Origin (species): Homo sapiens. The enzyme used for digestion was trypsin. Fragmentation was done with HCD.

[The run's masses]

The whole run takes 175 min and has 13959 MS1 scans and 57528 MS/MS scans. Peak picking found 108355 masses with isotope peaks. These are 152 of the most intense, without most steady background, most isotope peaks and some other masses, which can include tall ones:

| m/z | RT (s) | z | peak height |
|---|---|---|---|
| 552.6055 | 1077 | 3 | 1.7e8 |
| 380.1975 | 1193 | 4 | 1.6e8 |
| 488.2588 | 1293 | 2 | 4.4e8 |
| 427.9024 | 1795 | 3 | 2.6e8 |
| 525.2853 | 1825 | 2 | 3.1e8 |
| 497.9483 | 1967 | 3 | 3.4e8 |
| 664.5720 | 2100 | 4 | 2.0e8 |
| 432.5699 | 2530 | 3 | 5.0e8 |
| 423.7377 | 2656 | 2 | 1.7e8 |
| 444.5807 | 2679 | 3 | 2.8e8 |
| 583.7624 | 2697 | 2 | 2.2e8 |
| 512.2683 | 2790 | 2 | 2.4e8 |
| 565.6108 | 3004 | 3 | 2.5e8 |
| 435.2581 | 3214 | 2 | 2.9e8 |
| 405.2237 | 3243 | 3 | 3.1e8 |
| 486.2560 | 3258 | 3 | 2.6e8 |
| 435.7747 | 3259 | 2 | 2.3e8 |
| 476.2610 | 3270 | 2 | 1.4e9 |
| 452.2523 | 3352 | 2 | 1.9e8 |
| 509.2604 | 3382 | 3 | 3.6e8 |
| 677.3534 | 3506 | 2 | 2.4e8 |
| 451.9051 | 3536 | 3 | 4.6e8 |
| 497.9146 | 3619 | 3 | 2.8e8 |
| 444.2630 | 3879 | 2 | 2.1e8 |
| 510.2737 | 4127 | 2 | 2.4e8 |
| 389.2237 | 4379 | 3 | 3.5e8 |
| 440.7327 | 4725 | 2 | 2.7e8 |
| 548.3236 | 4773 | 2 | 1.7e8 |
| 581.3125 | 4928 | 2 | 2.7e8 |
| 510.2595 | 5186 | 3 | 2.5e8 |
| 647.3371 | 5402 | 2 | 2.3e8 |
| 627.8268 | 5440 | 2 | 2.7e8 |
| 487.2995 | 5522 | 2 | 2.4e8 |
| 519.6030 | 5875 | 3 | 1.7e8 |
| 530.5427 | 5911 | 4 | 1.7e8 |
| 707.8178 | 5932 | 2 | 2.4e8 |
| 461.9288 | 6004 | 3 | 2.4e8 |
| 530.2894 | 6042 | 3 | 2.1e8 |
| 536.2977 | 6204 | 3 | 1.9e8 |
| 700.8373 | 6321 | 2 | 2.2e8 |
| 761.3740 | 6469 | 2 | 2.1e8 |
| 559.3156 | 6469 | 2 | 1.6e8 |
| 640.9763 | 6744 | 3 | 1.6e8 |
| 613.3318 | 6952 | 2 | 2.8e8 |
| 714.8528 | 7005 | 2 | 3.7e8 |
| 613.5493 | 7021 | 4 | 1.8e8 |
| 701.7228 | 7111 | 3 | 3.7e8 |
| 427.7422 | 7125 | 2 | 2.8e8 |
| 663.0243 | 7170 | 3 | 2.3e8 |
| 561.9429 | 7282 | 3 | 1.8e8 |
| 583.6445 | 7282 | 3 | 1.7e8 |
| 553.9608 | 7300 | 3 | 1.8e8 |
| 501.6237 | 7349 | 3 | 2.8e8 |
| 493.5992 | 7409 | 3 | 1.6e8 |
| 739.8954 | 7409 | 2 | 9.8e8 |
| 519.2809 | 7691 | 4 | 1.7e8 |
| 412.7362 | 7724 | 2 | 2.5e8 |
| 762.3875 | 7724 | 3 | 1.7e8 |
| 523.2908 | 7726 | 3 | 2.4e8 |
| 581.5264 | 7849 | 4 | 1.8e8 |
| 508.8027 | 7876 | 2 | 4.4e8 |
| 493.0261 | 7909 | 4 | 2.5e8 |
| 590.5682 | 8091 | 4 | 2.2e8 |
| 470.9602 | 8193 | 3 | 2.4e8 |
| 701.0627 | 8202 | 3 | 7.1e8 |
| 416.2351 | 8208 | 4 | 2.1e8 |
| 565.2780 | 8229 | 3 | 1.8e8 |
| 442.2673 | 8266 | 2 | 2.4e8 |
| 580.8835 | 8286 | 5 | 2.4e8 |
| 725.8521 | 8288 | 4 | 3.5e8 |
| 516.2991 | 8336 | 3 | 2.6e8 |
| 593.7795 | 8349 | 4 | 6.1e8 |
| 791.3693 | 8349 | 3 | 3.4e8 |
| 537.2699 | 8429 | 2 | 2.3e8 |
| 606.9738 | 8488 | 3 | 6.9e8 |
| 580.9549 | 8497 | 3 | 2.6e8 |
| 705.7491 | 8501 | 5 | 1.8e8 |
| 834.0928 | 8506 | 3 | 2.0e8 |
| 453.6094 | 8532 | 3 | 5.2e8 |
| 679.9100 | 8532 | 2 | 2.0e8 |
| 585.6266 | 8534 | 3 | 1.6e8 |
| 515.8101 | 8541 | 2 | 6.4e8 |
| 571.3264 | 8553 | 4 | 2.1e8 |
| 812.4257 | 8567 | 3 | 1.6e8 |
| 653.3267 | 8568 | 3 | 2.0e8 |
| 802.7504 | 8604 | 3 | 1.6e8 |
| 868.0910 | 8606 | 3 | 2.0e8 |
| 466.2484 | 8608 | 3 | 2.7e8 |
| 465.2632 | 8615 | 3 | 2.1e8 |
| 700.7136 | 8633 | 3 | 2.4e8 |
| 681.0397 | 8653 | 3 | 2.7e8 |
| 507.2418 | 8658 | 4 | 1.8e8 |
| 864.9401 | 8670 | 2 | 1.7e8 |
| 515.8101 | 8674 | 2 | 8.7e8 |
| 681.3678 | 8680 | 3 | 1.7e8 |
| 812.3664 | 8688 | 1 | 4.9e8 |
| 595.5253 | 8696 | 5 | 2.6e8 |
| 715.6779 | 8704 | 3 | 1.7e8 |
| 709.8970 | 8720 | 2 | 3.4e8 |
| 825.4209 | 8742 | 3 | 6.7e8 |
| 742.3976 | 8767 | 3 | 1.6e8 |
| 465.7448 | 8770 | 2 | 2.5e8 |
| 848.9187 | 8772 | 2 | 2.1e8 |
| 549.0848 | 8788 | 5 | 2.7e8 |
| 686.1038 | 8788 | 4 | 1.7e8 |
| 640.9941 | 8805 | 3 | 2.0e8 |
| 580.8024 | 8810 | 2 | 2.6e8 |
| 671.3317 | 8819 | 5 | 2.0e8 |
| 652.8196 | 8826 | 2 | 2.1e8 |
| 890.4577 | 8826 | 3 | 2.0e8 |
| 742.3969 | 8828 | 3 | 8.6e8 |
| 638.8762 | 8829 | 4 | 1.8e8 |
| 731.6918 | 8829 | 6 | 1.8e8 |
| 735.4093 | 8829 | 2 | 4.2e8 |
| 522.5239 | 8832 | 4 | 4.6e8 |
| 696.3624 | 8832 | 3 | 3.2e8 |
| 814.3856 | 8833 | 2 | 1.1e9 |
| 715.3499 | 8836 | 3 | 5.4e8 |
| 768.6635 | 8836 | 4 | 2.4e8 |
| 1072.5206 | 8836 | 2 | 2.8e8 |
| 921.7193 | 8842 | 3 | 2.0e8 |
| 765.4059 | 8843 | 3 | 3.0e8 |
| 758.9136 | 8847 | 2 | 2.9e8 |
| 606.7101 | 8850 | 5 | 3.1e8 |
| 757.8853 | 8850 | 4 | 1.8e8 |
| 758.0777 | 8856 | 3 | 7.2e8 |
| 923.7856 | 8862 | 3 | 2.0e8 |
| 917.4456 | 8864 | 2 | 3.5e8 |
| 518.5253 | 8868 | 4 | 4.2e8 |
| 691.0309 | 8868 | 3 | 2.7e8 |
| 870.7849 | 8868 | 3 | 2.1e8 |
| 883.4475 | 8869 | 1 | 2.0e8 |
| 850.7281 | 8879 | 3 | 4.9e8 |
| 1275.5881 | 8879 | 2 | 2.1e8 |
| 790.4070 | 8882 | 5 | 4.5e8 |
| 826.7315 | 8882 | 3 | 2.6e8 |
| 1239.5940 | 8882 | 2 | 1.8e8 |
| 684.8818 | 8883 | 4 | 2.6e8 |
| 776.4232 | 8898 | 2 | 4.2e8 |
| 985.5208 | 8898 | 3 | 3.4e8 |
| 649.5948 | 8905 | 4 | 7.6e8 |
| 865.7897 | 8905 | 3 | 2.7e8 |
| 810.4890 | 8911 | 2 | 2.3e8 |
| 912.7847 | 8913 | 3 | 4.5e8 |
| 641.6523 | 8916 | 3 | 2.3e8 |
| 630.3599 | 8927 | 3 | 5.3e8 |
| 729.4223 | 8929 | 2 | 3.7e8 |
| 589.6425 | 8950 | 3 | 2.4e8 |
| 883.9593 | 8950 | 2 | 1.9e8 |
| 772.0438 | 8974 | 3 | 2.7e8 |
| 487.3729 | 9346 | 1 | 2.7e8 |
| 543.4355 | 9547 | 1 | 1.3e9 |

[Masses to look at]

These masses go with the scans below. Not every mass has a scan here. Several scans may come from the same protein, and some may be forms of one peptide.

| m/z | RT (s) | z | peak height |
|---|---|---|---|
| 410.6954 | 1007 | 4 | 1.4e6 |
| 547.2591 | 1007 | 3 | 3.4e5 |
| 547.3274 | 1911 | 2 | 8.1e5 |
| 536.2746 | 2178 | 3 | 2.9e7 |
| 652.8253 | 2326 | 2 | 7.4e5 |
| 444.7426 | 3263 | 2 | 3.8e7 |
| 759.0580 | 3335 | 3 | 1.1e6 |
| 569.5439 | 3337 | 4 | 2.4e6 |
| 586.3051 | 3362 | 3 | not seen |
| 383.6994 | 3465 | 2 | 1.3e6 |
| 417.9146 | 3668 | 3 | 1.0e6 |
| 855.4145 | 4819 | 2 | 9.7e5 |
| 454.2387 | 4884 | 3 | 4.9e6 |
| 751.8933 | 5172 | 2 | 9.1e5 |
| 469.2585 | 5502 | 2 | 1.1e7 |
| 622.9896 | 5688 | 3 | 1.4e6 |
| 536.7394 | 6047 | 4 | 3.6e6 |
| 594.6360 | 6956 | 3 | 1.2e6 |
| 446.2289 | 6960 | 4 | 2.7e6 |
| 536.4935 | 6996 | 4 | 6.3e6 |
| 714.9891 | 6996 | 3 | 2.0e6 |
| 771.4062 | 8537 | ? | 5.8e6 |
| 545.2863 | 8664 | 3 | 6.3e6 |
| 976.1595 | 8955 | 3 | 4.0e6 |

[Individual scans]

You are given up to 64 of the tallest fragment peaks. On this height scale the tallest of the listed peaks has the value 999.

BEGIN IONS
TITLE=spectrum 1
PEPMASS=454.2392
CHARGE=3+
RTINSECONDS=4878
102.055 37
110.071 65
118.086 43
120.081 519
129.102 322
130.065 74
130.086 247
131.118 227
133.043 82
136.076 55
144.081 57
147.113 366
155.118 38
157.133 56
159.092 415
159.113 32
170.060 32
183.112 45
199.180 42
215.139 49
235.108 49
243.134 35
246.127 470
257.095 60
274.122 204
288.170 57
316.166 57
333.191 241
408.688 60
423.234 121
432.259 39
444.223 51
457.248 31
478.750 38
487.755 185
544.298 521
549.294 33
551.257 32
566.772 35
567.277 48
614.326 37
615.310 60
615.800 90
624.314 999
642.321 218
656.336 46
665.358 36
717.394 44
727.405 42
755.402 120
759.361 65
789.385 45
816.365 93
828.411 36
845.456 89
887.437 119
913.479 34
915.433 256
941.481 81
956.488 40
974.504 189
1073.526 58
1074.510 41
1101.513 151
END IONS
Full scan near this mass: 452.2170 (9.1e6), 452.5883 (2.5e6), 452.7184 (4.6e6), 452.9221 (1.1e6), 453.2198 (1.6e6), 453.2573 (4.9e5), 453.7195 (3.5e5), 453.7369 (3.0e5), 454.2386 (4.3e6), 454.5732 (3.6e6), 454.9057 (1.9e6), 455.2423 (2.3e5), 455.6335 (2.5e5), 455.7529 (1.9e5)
Best match: IC[Carbamidomethyl]IEQREVWK
Confidence: secure
Other candidates: none found
Fragment matches:
147.113	y1
333.191	y2
432.259	y3
845.456	y6
423.234	y6++
974.504	y7
487.755	y7++
544.298	y8++
624.314	y9++
274.122	b2
129.102	y1-H2O
130.086	y1-NH3
316.166	y2-NH3
956.488	y7-H2O
478.750	y7-H2O++
615.310	y9-H2O++
615.800	y9-NH3++
246.127	a2
215.139	int. IE-CO
243.134	int. IE
102.055	E immonium
133.043	C(cam) immonium
159.092	W immonium

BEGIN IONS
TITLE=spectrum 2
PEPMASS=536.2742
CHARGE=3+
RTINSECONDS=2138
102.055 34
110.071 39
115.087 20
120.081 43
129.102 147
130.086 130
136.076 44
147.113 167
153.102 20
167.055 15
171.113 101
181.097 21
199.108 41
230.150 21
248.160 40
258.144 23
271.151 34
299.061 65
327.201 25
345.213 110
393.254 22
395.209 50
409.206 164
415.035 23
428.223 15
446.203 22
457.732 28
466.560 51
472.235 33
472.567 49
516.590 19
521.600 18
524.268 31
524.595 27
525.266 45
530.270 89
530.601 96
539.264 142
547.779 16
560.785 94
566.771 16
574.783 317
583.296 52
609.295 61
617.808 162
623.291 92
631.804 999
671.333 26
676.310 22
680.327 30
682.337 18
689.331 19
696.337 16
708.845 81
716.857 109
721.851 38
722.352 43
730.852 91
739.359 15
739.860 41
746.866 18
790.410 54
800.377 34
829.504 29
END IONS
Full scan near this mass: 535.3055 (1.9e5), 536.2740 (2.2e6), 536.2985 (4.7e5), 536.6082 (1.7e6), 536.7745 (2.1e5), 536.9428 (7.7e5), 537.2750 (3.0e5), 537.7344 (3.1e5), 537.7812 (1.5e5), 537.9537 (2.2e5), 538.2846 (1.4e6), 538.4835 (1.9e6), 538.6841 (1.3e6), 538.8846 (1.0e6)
Best match: RGGNRFEPYANPTK
Confidence: secure
Other candidates: none found
Fragment matches:
147.113	y1
248.160	y2
345.213	y3
790.410	y7
271.151	b3
409.206	b7++
457.732	b8++
539.264	b9++
574.783	b10++
631.804	b11++
680.327	b12++
730.852	b13++
129.102	y1-H2O
130.086	y1-NH3
230.150	y2-H2O
327.201	y3-H2O
716.857	y13-H2O++
524.268	b5-NH3
671.333	b6-NH3
800.377	b7-NH3
623.291	b11-NH3++
721.851	b13-H2O++
530.270	precursor-H2O+++
530.601	precursor-NH3+++
171.113	int. PT-CO
181.097	int. PT-H2O
199.108	int. PT
446.203	int. PYAN
102.055	E immonium
120.081	F immonium
136.076	Y immonium
722.352	b13-H2O++ M+1

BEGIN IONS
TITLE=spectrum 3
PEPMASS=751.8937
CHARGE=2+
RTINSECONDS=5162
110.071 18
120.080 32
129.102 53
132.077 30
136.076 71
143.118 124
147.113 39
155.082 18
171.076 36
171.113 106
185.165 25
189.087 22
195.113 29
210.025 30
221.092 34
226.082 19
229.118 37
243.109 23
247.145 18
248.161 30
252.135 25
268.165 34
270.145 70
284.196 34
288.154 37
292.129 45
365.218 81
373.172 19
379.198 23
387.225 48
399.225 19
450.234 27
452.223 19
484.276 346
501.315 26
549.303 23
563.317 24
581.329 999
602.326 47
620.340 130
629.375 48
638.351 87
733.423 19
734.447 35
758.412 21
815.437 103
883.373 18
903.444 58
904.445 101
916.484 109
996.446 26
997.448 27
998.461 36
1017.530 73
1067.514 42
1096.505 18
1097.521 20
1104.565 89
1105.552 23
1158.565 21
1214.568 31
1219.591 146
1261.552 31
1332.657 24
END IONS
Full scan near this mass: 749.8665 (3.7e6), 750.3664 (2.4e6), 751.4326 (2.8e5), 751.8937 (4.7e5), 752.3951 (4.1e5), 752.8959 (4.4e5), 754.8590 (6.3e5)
Best match: GIIDSTTGEQRQVV
Confidence: secure
Other candidates: none found
Fragment matches:
501.315	y4
629.375	y5
758.412	y6
815.437	y7
916.484	y8
1017.530	y9
1104.565	y10
1219.591	y11
1332.657	y12
171.113	b2
284.196	b3
399.225	b4
1158.565	b11
450.234	y8-NH3++
143.118	a2

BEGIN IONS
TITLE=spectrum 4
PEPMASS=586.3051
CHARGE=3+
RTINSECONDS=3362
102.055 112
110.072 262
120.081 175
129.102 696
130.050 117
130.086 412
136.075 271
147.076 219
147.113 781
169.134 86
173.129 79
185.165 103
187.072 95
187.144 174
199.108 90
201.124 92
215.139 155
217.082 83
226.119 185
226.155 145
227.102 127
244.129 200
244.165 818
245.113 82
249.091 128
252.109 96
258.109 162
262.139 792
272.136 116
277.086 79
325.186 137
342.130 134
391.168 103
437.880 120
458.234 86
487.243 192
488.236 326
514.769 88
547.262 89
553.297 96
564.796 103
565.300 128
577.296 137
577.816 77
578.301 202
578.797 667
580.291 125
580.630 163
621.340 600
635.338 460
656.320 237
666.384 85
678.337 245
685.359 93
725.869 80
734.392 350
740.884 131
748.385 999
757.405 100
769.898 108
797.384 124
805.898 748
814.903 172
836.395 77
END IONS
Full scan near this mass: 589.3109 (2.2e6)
Best match: RDFQPVREQIPEDK
Confidence: secure
Other candidates: none found
Fragment matches:
147.113	y1
262.139	y2
488.236	y4
272.136	b2
547.262	b4
514.769	b8++
578.797	b9++
635.338	b10++
748.385	b12++
805.898	b13++
129.102	y1-H2O
130.086	y1-NH3
244.129	y2-H2O
245.113	y2-NH3
797.384	b13-NH3++
580.630	precursor-NH3+++
199.108	int. PE-CO
226.119	int. QP
227.102	int. PE
258.109	int. EQ
325.186	int. QPV
342.130	int. PED
102.055	E immonium
120.081	F immonium

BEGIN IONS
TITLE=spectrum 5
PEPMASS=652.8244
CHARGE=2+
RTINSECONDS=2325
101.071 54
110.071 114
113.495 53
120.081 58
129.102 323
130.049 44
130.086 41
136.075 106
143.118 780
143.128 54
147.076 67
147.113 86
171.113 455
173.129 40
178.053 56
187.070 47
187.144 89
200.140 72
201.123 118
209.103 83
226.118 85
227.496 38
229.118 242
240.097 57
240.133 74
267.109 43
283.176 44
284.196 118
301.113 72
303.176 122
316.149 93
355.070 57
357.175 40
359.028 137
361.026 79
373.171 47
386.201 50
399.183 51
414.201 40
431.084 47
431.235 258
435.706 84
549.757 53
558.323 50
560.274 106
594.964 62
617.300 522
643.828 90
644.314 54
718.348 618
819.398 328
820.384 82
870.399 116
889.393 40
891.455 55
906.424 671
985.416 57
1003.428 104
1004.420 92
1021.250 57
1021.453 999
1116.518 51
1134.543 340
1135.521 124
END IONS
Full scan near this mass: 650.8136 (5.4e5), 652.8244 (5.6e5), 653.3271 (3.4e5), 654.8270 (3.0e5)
Compared with scan 3, the neutral mass is about 198.14 Da lighter. Shared peaks include scan 3's b2 and b3. Shifted by that mass: scan 3's y4 to 303.176 (y2 here), y5 to 431.235 (y3 here), y6 to 560.274 (y4 here), y7 to 617.300 (y5 here), y8 to 718.348 (y6 here).
Best match: GIIDSTTGEQRQ
Confidence: secure
Other candidates: none found
Fragment matches:
147.076	y1
303.176	y2
431.235	y3
560.274	y4
617.300	y5
718.348	y6
819.398	y7
906.424	y8
1021.453	y9
1134.543	y10
171.113	b2
284.196	b3
130.049	y1-NH3
889.393	y8-NH3
1004.420	y9-NH3
1116.518	y10-H2O
143.118	a2
643.828	precursor-H2O++
644.314	precursor-NH3++
187.070	int. GE
201.123	int. ID-CO
229.118	int. ID
316.149	int. IDS
101.071	Q immonium

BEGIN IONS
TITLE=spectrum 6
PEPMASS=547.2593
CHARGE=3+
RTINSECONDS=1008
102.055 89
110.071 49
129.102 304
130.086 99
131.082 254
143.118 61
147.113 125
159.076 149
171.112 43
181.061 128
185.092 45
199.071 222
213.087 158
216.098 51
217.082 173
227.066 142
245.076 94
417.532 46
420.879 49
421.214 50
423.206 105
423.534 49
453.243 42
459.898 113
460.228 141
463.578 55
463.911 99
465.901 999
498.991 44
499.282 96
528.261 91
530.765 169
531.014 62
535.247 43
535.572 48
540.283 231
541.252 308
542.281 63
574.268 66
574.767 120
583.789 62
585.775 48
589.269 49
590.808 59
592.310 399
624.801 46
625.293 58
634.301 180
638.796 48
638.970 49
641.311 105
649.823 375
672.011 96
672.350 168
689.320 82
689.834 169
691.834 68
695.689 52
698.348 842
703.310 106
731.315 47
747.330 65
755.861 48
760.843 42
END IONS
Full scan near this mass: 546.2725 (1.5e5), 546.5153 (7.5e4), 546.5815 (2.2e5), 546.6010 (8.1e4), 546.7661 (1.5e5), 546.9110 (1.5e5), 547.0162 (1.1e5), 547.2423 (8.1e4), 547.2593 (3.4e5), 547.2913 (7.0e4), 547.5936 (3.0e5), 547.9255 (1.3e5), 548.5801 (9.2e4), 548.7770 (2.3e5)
Best match: EDPDGEHARRAMQK
Confidence: probable
Other candidates: none found
Fragment matches:
147.113	y1
499.282	y8++
592.310	y10++
649.823	y11++
698.348	y12++
465.901	y12+++
755.861	y13++
245.076	b2
747.330	b13++
129.102	y1-H2O
130.086	y1-NH3
641.311	y11-NH3++
689.834	y12-NH3++
227.066	b2-H2O
102.055	a1
217.082	a2
541.252	precursor-H2O+++
110.071	H immonium

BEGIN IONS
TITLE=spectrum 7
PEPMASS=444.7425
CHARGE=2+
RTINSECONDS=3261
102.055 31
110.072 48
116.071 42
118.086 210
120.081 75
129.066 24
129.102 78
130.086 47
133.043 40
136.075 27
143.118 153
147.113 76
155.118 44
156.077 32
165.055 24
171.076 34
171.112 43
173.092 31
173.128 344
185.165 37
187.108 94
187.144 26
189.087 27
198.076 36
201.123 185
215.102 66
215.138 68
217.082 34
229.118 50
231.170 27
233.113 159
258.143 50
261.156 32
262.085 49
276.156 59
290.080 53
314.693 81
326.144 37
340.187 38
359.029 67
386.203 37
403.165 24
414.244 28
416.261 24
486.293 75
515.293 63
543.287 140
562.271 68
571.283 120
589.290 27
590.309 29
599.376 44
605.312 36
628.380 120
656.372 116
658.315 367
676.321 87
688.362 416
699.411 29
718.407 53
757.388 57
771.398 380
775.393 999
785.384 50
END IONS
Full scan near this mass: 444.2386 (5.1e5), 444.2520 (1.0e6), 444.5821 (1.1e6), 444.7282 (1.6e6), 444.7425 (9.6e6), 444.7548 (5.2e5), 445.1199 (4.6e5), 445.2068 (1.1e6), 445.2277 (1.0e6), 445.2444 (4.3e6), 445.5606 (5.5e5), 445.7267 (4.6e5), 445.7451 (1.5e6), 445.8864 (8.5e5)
Best match: LSGREIDV
Confidence: probable
Other candidates: ISGREIDV, outside chance
Fragment matches, assuming the first:
118.086	y1
233.113	y2
688.362	y6
775.393	y7
201.123	b2
258.143	b3
414.244	b4
543.287	b5
656.372	b6
771.398	b7
386.203	b7++
215.102	y2-H2O
757.388	y7-H2O
173.128	a2
515.293	a5
628.380	a6
229.118	int. ID
102.055	E immonium

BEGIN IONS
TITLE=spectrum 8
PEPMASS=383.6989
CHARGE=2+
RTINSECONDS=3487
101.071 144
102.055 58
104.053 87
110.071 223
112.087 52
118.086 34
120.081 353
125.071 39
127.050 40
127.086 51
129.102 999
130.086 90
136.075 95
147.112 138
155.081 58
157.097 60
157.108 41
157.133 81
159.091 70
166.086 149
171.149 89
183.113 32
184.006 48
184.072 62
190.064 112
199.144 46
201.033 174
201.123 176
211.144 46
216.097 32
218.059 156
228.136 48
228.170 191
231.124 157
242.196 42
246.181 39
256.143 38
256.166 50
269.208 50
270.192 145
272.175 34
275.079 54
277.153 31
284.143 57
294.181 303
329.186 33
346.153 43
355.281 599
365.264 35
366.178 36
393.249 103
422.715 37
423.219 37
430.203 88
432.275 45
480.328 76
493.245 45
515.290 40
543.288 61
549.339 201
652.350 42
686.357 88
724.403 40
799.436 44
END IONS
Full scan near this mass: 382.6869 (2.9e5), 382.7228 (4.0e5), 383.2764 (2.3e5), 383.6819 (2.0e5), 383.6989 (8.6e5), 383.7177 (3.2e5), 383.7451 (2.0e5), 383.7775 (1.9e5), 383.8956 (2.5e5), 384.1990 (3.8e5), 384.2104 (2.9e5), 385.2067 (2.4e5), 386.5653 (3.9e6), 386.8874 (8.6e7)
Best match: GC[Carbamidomethyl]GVVKF
Confidence: probable
Other candidates: none found
Fragment matches:
166.086	y1
294.181	y2
393.249	y3
549.339	y5
218.059	b2
275.079	b3
277.153	y2-NH3
190.064	a2
256.166	int. GVV
120.081	F immonium

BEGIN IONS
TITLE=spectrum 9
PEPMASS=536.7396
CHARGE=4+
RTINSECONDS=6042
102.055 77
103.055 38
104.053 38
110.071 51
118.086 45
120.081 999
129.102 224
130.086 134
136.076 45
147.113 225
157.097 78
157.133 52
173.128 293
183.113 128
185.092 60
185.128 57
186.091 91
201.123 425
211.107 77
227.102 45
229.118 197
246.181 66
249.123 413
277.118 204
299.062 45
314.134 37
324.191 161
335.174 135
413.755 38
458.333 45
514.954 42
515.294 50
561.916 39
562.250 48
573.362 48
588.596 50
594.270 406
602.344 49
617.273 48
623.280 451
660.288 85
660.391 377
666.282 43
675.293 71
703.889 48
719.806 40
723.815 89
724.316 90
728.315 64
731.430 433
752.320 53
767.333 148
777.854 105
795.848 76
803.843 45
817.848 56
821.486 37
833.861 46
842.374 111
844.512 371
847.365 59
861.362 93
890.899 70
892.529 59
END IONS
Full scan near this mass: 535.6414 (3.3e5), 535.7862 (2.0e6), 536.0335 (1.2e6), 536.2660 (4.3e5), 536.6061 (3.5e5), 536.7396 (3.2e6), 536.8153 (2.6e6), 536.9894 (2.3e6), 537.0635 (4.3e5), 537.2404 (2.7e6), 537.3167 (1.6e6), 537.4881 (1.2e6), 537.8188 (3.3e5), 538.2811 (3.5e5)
Best match: FESPEVAERAC[Carbamidomethyl]RMMN[Deamidated]GMK
Confidence: favoured
Other candidates: none found
Fragment matches:
147.113	y1
335.174	y3
728.315	y12++
777.854	y13++
842.374	y14++
561.916	y14+++
890.899	y15++
594.270	y15+++
623.280	y16+++
277.118	b2
129.102	y1-H2O
130.086	y1-NH3
719.806	y12-NH3++
833.861	y14-NH3++
249.123	a2
157.097	int. SP-CO
185.092	int. SP
201.123	int. EV-CO
211.107	int. EV-H2O
227.102	int. PE
229.118	int. EV
314.134	int. ESP
102.055	E immonium
104.053	M immonium
120.081	F immonium
562.250	y14+++ M+1

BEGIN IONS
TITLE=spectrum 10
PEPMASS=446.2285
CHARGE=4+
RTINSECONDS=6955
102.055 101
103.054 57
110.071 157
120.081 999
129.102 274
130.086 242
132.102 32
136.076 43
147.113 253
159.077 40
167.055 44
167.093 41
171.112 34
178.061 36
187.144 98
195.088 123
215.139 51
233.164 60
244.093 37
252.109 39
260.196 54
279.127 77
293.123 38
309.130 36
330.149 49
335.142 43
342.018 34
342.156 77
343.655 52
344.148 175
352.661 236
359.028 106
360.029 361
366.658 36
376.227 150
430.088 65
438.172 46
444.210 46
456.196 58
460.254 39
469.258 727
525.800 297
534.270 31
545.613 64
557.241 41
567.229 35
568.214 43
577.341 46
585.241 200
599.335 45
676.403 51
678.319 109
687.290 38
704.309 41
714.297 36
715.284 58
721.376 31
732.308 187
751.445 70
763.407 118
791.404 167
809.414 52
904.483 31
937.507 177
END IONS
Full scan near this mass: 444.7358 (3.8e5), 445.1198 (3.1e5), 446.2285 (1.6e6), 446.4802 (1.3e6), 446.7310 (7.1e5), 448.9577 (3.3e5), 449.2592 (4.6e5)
Best match: FGHNEFIGETRFSLK
Confidence: secure
Other candidates: none found
Fragment matches:
147.113	y1
260.196	y2
751.445	y6
376.227	y6++
937.507	y8
469.258	y8++
525.800	y9++
599.335	y10++
545.613	y14+++
342.156	b3
456.196	b4
585.241	b5
293.123	b5++
732.308	b6
366.658	b6++
129.102	y1-H2O
130.086	y1-NH3
460.254	y8-H2O++
567.229	b5-H2O
568.214	b5-NH3
714.297	b6-H2O
715.284	b6-NH3
704.309	a6
167.093	int. GH-CO
171.112	int. IG
195.088	int. GH
244.093	int. NE
252.109	int. HN
309.130	int. GHN
438.172	int. GHNE
534.270	int. ETRF
102.055	E immonium
110.071	H immonium
120.081	F immonium

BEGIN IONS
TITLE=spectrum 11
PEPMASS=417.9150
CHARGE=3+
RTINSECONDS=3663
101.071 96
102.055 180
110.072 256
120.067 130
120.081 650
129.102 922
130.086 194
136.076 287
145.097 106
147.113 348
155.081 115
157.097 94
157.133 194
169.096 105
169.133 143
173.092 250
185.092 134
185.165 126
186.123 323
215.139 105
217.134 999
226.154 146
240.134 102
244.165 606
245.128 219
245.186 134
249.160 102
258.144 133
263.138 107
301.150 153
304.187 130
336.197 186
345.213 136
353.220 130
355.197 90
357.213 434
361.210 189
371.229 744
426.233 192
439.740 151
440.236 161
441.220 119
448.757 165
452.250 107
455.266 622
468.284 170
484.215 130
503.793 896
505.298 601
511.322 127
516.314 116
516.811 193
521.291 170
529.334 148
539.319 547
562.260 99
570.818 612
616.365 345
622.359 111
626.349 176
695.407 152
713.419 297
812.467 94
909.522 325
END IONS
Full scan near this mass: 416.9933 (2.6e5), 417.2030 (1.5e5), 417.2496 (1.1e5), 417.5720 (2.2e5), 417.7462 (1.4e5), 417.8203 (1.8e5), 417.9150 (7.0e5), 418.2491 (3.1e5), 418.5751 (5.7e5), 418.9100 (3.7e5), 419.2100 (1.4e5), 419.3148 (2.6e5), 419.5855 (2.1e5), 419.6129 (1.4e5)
Best match: KEIPAPSALTPK
Confidence: secure
Other candidates: none found
Fragment matches:
147.113	y1
244.165	y2
345.213	y3
529.334	y5
616.365	y6
713.419	y7
357.213	y7++
258.144	b2
371.229	b3
468.284	b4
539.319	b5
129.102	y1-H2O
130.086	y1-NH3
226.154	y2-H2O
511.322	y5-H2O
695.407	y7-H2O
240.134	b2-H2O
353.220	b3-H2O
102.055	E immonium

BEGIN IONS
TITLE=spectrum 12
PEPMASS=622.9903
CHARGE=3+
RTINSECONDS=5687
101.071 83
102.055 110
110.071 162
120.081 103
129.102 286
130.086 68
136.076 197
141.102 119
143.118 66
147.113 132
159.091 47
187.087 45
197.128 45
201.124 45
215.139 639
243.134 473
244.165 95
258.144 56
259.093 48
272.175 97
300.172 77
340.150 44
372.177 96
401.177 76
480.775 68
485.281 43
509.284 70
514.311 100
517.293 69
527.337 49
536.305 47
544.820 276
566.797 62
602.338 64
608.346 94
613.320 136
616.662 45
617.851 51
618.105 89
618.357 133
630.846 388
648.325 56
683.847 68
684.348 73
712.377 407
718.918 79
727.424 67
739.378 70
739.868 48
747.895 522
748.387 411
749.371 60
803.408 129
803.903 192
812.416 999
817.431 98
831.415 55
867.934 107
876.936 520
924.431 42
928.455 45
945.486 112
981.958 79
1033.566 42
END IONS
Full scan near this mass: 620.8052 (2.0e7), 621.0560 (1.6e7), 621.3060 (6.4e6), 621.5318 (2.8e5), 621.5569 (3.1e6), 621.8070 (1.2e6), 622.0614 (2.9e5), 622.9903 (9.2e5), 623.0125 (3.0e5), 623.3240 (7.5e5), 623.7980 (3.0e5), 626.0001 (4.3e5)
Best match: IEEAYGDVSGLC[Carbamidomethyl]RRLK picked at isotope +1
Confidence: secure
Other candidates: none found
Fragment matches:
147.113	y1
544.820	y9++
602.338	y10++
630.846	y11++
712.377	y12++
747.895	y13++
812.416	y14++
876.936	y15++
243.134	b2
372.177	b3
129.102	y1-H2O
130.086	y1-NH3
536.305	y9-NH3++
739.378	y13-NH3++
803.408	y14-H2O++
803.903	y14-NH3++
867.934	y15-H2O++
215.139	a2
258.144	int. SGL
259.093	int. EE
102.055	E immonium
136.076	Y immonium

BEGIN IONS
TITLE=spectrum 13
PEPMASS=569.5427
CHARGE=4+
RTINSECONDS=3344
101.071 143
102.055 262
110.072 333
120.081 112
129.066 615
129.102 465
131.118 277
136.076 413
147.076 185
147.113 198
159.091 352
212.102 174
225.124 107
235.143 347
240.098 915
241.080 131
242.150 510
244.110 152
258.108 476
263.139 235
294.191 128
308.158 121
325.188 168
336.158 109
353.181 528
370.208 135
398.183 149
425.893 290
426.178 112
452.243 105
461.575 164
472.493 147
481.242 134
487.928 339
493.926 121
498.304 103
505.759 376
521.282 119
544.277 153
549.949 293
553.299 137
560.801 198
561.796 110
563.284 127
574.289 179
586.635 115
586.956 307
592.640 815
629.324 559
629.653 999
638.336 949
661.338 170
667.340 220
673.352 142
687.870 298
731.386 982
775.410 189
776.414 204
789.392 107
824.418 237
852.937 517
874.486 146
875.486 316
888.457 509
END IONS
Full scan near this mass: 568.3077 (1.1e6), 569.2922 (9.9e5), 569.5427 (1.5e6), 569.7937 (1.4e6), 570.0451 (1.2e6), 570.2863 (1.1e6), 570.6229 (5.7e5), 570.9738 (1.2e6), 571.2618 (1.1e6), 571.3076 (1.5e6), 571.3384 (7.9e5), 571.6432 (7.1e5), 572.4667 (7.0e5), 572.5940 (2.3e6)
Best match: EQLQAGWSVHPGGQPDRQRK picked at isotope +1
Confidence: secure
Other candidates: none found
Fragment matches:
147.113	y1
294.191	y4++
521.282	y9++
638.336	y11++
425.893	y11+++
687.870	y12++
731.386	y13++
487.928	y13+++
549.949	y14+++
852.937	y15++
888.457	y16++
592.640	y16+++
258.108	b2
129.102	y1-H2O
560.801	y10-H2O++
240.098	b2-H2O
241.080	b2-NH3
353.181	b3-H2O
481.242	b4-H2O
102.055	a1
129.066	int. AG
212.102	int. PGG
242.150	int. QL
244.110	int. GW
370.208	int. QLQ
101.071	Q immonium
110.072	H immonium
159.091	W immonium

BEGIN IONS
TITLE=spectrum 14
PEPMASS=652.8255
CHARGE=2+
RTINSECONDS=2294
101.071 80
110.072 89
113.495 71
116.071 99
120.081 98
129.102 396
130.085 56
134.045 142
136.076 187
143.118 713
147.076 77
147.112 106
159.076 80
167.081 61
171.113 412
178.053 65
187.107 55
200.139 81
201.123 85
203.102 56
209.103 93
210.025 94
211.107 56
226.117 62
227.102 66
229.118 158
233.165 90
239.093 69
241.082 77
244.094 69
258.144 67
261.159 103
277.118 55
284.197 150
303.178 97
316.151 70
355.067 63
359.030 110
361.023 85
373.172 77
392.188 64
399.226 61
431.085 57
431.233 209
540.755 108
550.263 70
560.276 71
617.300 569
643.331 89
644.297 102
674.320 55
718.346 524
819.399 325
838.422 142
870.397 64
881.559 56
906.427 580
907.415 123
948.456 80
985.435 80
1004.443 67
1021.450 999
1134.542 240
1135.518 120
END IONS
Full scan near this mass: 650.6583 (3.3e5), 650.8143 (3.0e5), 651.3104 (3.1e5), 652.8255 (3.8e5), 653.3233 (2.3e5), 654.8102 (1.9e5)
Same precursor as scan 5. Shared peaks include that scan's y3, y4, y5, y6, y7, y8, y9 and y10.
Best match: GIIDSTTGEQRQ
Confidence: secure
Other candidates: none found
Fragment matches:
147.076	y1
303.178	y2
431.233	y3
560.276	y4
617.300	y5
718.346	y6
819.399	y7
906.427	y8
1021.450	y9
1134.542	y10
171.113	b2
284.197	b3
399.226	b4
1004.443	y9-NH3
985.435	b10-NH3
143.118	a2
159.076	int. TG
201.123	int. ID-CO
203.102	int. TT
229.118	int. ID
316.151	int. IDS
101.071	Q immonium

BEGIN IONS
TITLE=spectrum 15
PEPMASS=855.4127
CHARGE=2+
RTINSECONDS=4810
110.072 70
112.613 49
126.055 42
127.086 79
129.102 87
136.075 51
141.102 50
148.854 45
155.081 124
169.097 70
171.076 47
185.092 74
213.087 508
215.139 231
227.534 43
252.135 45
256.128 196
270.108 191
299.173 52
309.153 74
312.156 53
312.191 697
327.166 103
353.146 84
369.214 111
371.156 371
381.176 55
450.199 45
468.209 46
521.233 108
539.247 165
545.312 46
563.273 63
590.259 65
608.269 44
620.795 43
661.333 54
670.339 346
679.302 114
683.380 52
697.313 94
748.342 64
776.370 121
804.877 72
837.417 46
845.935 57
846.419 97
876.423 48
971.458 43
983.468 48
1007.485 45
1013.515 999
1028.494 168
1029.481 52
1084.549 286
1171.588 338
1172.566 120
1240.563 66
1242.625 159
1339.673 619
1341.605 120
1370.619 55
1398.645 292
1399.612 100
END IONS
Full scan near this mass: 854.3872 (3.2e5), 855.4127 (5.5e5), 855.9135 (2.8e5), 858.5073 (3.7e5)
Best match: TGPDPASAPGRGNYGPPV
Confidence: secure
Other candidates: none found
Fragment matches:
215.139	y2
312.191	y3
369.214	y4
1013.515	y10
1084.549	y11
1171.588	y12
1242.625	y13
1339.673	y14
670.339	y14++
776.370	y16++
804.877	y17++
256.128	b3
371.156	b4
468.209	b5
539.247	b6
697.313	b8
1007.485	b11
1341.605	b14
1398.645	b15
748.342	b16++
661.333	y14-H2O++
353.146	b4-H2O
450.199	b5-H2O
521.233	b6-H2O
608.269	b7-H2O
679.302	b8-H2O
846.419	precursor-H2O++
127.086	int. GP-CO
141.102	int. PA-CO
155.081	int. GP
169.097	int. PA
185.092	int. PD-CO
213.087	int. PD
252.135	int. GPP
270.108	int. GPD
327.166	int. PASA
381.176	int. PDPA
136.075	Y immonium

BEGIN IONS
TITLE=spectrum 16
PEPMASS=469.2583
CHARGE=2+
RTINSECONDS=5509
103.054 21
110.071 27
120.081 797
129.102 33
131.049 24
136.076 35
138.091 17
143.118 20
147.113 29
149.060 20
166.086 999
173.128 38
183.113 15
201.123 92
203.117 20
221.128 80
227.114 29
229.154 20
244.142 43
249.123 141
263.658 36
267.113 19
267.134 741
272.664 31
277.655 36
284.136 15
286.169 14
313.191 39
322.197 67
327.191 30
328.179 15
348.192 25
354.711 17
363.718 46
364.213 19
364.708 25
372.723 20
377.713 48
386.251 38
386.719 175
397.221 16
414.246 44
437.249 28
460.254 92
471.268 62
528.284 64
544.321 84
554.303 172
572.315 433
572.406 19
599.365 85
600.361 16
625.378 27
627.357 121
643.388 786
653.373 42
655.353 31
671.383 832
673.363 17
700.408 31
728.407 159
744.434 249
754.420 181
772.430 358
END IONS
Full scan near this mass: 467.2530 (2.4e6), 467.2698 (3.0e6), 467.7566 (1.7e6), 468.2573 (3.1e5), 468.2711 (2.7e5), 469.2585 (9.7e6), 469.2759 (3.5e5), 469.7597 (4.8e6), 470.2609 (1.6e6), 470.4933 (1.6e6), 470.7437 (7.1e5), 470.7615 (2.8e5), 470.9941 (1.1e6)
Best match: SRGIGTVTF
Confidence: secure
Other candidates: none found
Fragment matches:
166.086	y1
267.134	y2
244.142	b2
414.246	b4
471.268	b5
572.315	b6
671.383	b7
772.430	b8
386.719	b8++
249.123	y2-H2O
348.192	y3-H2O
227.114	b2-NH3
284.136	b3-NH3
397.221	b4-NH3
554.303	b6-H2O
277.655	b6-H2O++
653.373	b7-H2O
327.191	b7-H2O++
754.420	b8-H2O
377.713	b8-H2O++
386.251	a4
544.321	a6
643.388	a7
744.434	a8
460.254	precursor-H2O++
173.128	int. TV-CO
183.113	int. TV-H2O
201.123	int. TV
120.081	F immonium

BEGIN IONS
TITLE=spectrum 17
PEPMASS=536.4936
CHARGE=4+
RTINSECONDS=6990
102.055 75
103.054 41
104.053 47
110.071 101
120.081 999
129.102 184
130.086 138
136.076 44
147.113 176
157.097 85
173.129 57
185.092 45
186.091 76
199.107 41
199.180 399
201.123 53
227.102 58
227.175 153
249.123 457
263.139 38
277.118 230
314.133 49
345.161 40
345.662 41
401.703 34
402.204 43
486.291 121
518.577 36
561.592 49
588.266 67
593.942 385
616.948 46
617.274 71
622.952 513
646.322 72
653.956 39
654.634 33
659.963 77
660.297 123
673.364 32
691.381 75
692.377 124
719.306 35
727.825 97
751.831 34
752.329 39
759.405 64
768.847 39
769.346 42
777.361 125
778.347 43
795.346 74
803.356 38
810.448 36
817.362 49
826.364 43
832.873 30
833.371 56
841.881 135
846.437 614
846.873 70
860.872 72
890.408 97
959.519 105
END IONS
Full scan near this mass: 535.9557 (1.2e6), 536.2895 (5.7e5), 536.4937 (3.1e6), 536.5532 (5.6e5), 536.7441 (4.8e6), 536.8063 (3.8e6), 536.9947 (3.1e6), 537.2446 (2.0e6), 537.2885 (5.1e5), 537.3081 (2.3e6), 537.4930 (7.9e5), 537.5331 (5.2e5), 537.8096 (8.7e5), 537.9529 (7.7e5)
Best match: FESPEVAERAC[Carbamidomethyl]RMMNGMK
Confidence: probable
Other candidates: none found
Fragment matches:
147.113	y1
727.825	y12++
777.361	y13++
518.577	y13+++
841.881	y14++
561.592	y14+++
890.408	y15++
593.942	y15+++
622.952	y16+++
277.118	b2
129.102	y1-H2O
130.086	y1-NH3
768.847	y13-NH3++
832.873	y14-H2O++
833.371	y14-NH3++
249.123	a2
157.097	int. SP-CO
185.092	int. SP
199.107	int. PE-CO
227.102	int. PE
314.133	int. ESP
102.055	E immonium
104.053	M immonium
120.081	F immonium
769.346	y13-NH3++ M+1

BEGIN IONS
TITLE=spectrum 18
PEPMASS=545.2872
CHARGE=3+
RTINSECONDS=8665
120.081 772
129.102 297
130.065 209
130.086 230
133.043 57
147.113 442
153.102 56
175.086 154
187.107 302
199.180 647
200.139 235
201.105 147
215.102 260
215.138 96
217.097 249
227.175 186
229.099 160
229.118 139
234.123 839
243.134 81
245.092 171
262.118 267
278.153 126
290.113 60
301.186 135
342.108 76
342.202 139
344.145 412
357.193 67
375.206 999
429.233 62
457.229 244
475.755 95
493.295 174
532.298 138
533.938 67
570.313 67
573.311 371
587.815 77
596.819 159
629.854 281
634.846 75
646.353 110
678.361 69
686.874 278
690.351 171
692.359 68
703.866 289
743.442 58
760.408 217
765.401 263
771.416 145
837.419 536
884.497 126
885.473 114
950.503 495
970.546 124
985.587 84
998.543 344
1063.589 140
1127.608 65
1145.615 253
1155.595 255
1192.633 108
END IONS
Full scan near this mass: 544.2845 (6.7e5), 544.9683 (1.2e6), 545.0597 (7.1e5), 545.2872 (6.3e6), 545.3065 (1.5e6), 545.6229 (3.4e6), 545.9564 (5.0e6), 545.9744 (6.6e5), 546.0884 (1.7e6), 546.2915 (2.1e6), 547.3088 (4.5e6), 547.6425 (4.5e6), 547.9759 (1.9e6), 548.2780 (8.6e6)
Best match: NFNIC[Carbamidomethyl]LERVIPMK
Confidence: secure
Other candidates: none found
Fragment matches:
147.113	y1
278.153	y2
375.206	y3
985.587	y8
493.295	y8++
1145.615	y9
573.311	y9++
629.854	y10++
686.874	y11++
760.408	y12++
262.118	b2
129.102	y1-H2O
130.086	y1-NH3
357.193	y3-H2O
1127.608	y9-H2O
678.361	y11-NH3++
245.092	b2-NH3
234.123	a2
120.081	F immonium
133.043	C(cam) immonium
Probably co-isolated: ILDVEIIFNERGSK [z=3] - b2 227.175, b3 342.202, b5 570.313, y6 690.351, y7 837.419, y8 950.503, y9 1063.589, y10 1192.633

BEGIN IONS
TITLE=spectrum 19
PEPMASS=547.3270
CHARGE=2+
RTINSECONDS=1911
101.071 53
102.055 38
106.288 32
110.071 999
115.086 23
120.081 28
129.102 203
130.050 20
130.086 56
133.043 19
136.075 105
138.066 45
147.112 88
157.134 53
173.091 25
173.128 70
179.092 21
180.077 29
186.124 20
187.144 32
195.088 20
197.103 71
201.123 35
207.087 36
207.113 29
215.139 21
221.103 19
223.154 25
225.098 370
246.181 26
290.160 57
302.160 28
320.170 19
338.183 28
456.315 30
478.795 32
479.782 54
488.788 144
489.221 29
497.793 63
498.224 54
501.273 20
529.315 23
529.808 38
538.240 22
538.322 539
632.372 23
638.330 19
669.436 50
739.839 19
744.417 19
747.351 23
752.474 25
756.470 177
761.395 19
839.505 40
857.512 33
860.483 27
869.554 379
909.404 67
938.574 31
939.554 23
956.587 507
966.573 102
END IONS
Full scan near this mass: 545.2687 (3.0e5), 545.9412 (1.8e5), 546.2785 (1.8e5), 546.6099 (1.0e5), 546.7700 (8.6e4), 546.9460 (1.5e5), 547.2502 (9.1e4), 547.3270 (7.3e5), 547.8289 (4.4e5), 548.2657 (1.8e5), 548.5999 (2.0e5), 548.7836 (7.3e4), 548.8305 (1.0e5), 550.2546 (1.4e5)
Best match: HSLSGRPLKV
Confidence: secure
Other candidates: none found
Fragment matches:
246.181	y2
456.315	y4
669.436	y6
756.470	y7
869.554	y8
956.587	y9
478.795	y9++
225.098	b2
338.183	b3
638.330	b6
488.788	b9++
938.574	y9-H2O
939.554	y9-NH3
207.087	b2-H2O
320.170	b3-H2O
479.782	b9-H2O++
197.103	a2
538.322	precursor-H2O++
173.128	int. SL-CO
201.123	int. SL
110.071	H immonium

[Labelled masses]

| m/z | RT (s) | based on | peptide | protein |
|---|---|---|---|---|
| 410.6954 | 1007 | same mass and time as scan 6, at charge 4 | EDPDGEHARRAMQK | HNRNPM |
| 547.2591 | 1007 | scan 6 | EDPDGEHARRAMQK | HNRNPM |
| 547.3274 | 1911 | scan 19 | HSLSGRPLKV | HNRNPM |
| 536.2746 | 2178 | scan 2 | RGGNRFEPYANPTK | HNRNPM |
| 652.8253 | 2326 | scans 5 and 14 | GIIDSTTGEQRQ | ATP2B3 |
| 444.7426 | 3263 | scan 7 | LSGREIDV | HNRNPM (or a close relative) |
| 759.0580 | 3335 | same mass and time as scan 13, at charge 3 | EQLQAGWSVHPGGQPDRQRK picked at isotope +1 | RPH3A |
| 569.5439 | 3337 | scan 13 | EQLQAGWSVHPGGQPDRQRK picked at isotope +1 | RPH3A |
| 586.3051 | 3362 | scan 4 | RDFQPVREQIPEDK | ATP2B3 |
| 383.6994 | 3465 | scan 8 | GC[Carbamidomethyl]GVVKF | HNRNPM |
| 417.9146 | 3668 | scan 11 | KEIPAPSALTPK | ATP2B3 |
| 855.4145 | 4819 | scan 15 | TGPDPASAPGRGNYGPPV | RPH3A |
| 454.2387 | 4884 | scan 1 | IC[Carbamidomethyl]IEQREVWK | RPH3A |
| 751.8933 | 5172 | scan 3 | GIIDSTTGEQRQVV | ATP2B3 |
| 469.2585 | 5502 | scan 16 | SRGIGTVTF | HNRNPM |
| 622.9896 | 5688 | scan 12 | IEEAYGDVSGLC[Carbamidomethyl]RRLK picked at isotope +1 | ATP2B3 |
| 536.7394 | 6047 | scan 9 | FESPEVAERAC[Carbamidomethyl]RMMN[Deamidated]GMK (uncertain) | HNRNPM, if the peptide is right |
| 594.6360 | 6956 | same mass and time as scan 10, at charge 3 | FGHNEFIGETRFSLK | RPH3A |
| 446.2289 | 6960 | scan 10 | FGHNEFIGETRFSLK | RPH3A |
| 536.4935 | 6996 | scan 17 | FESPEVAERAC[Carbamidomethyl]RMMNGMK | HNRNPM |
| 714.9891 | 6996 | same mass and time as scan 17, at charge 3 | FESPEVAERAC[Carbamidomethyl]RMMNGMK | HNRNPM |
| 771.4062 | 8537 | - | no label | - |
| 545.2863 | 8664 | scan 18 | NFNIC[Carbamidomethyl]LERVIPMK | RPH3A |
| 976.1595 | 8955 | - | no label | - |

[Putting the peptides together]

- Scans 1, 10, 13, 15 and 18: 5 peptides of Rabphilin-3A (RPH3A, Q9Y2J0). These scans cover residues 27-46, 142-151, 216-233, 488-502 and 511-523 of its 694 residues.
- Scans 2, 6, 7, 8, 16, 17 and 19: 7 peptides of Heterogeneous nuclear ribonucleoprotein M (HNRNPM, P52272). These scans cover residues 56-69, 135-144, 146-159, 243-251 and 693-724 of its 730 residues. 1 of the peptides could also come from a close relative. Scan 9 may belong here too.
- Scans 3, 4, 5, 11, 12 and 14: 5 peptides of Plasma membrane calcium-transporting ATPase 3 (ATP2B3, Q16720). These scans cover residues 49-64, 496-507, 556-569 and 776-789 of its 1220 residues.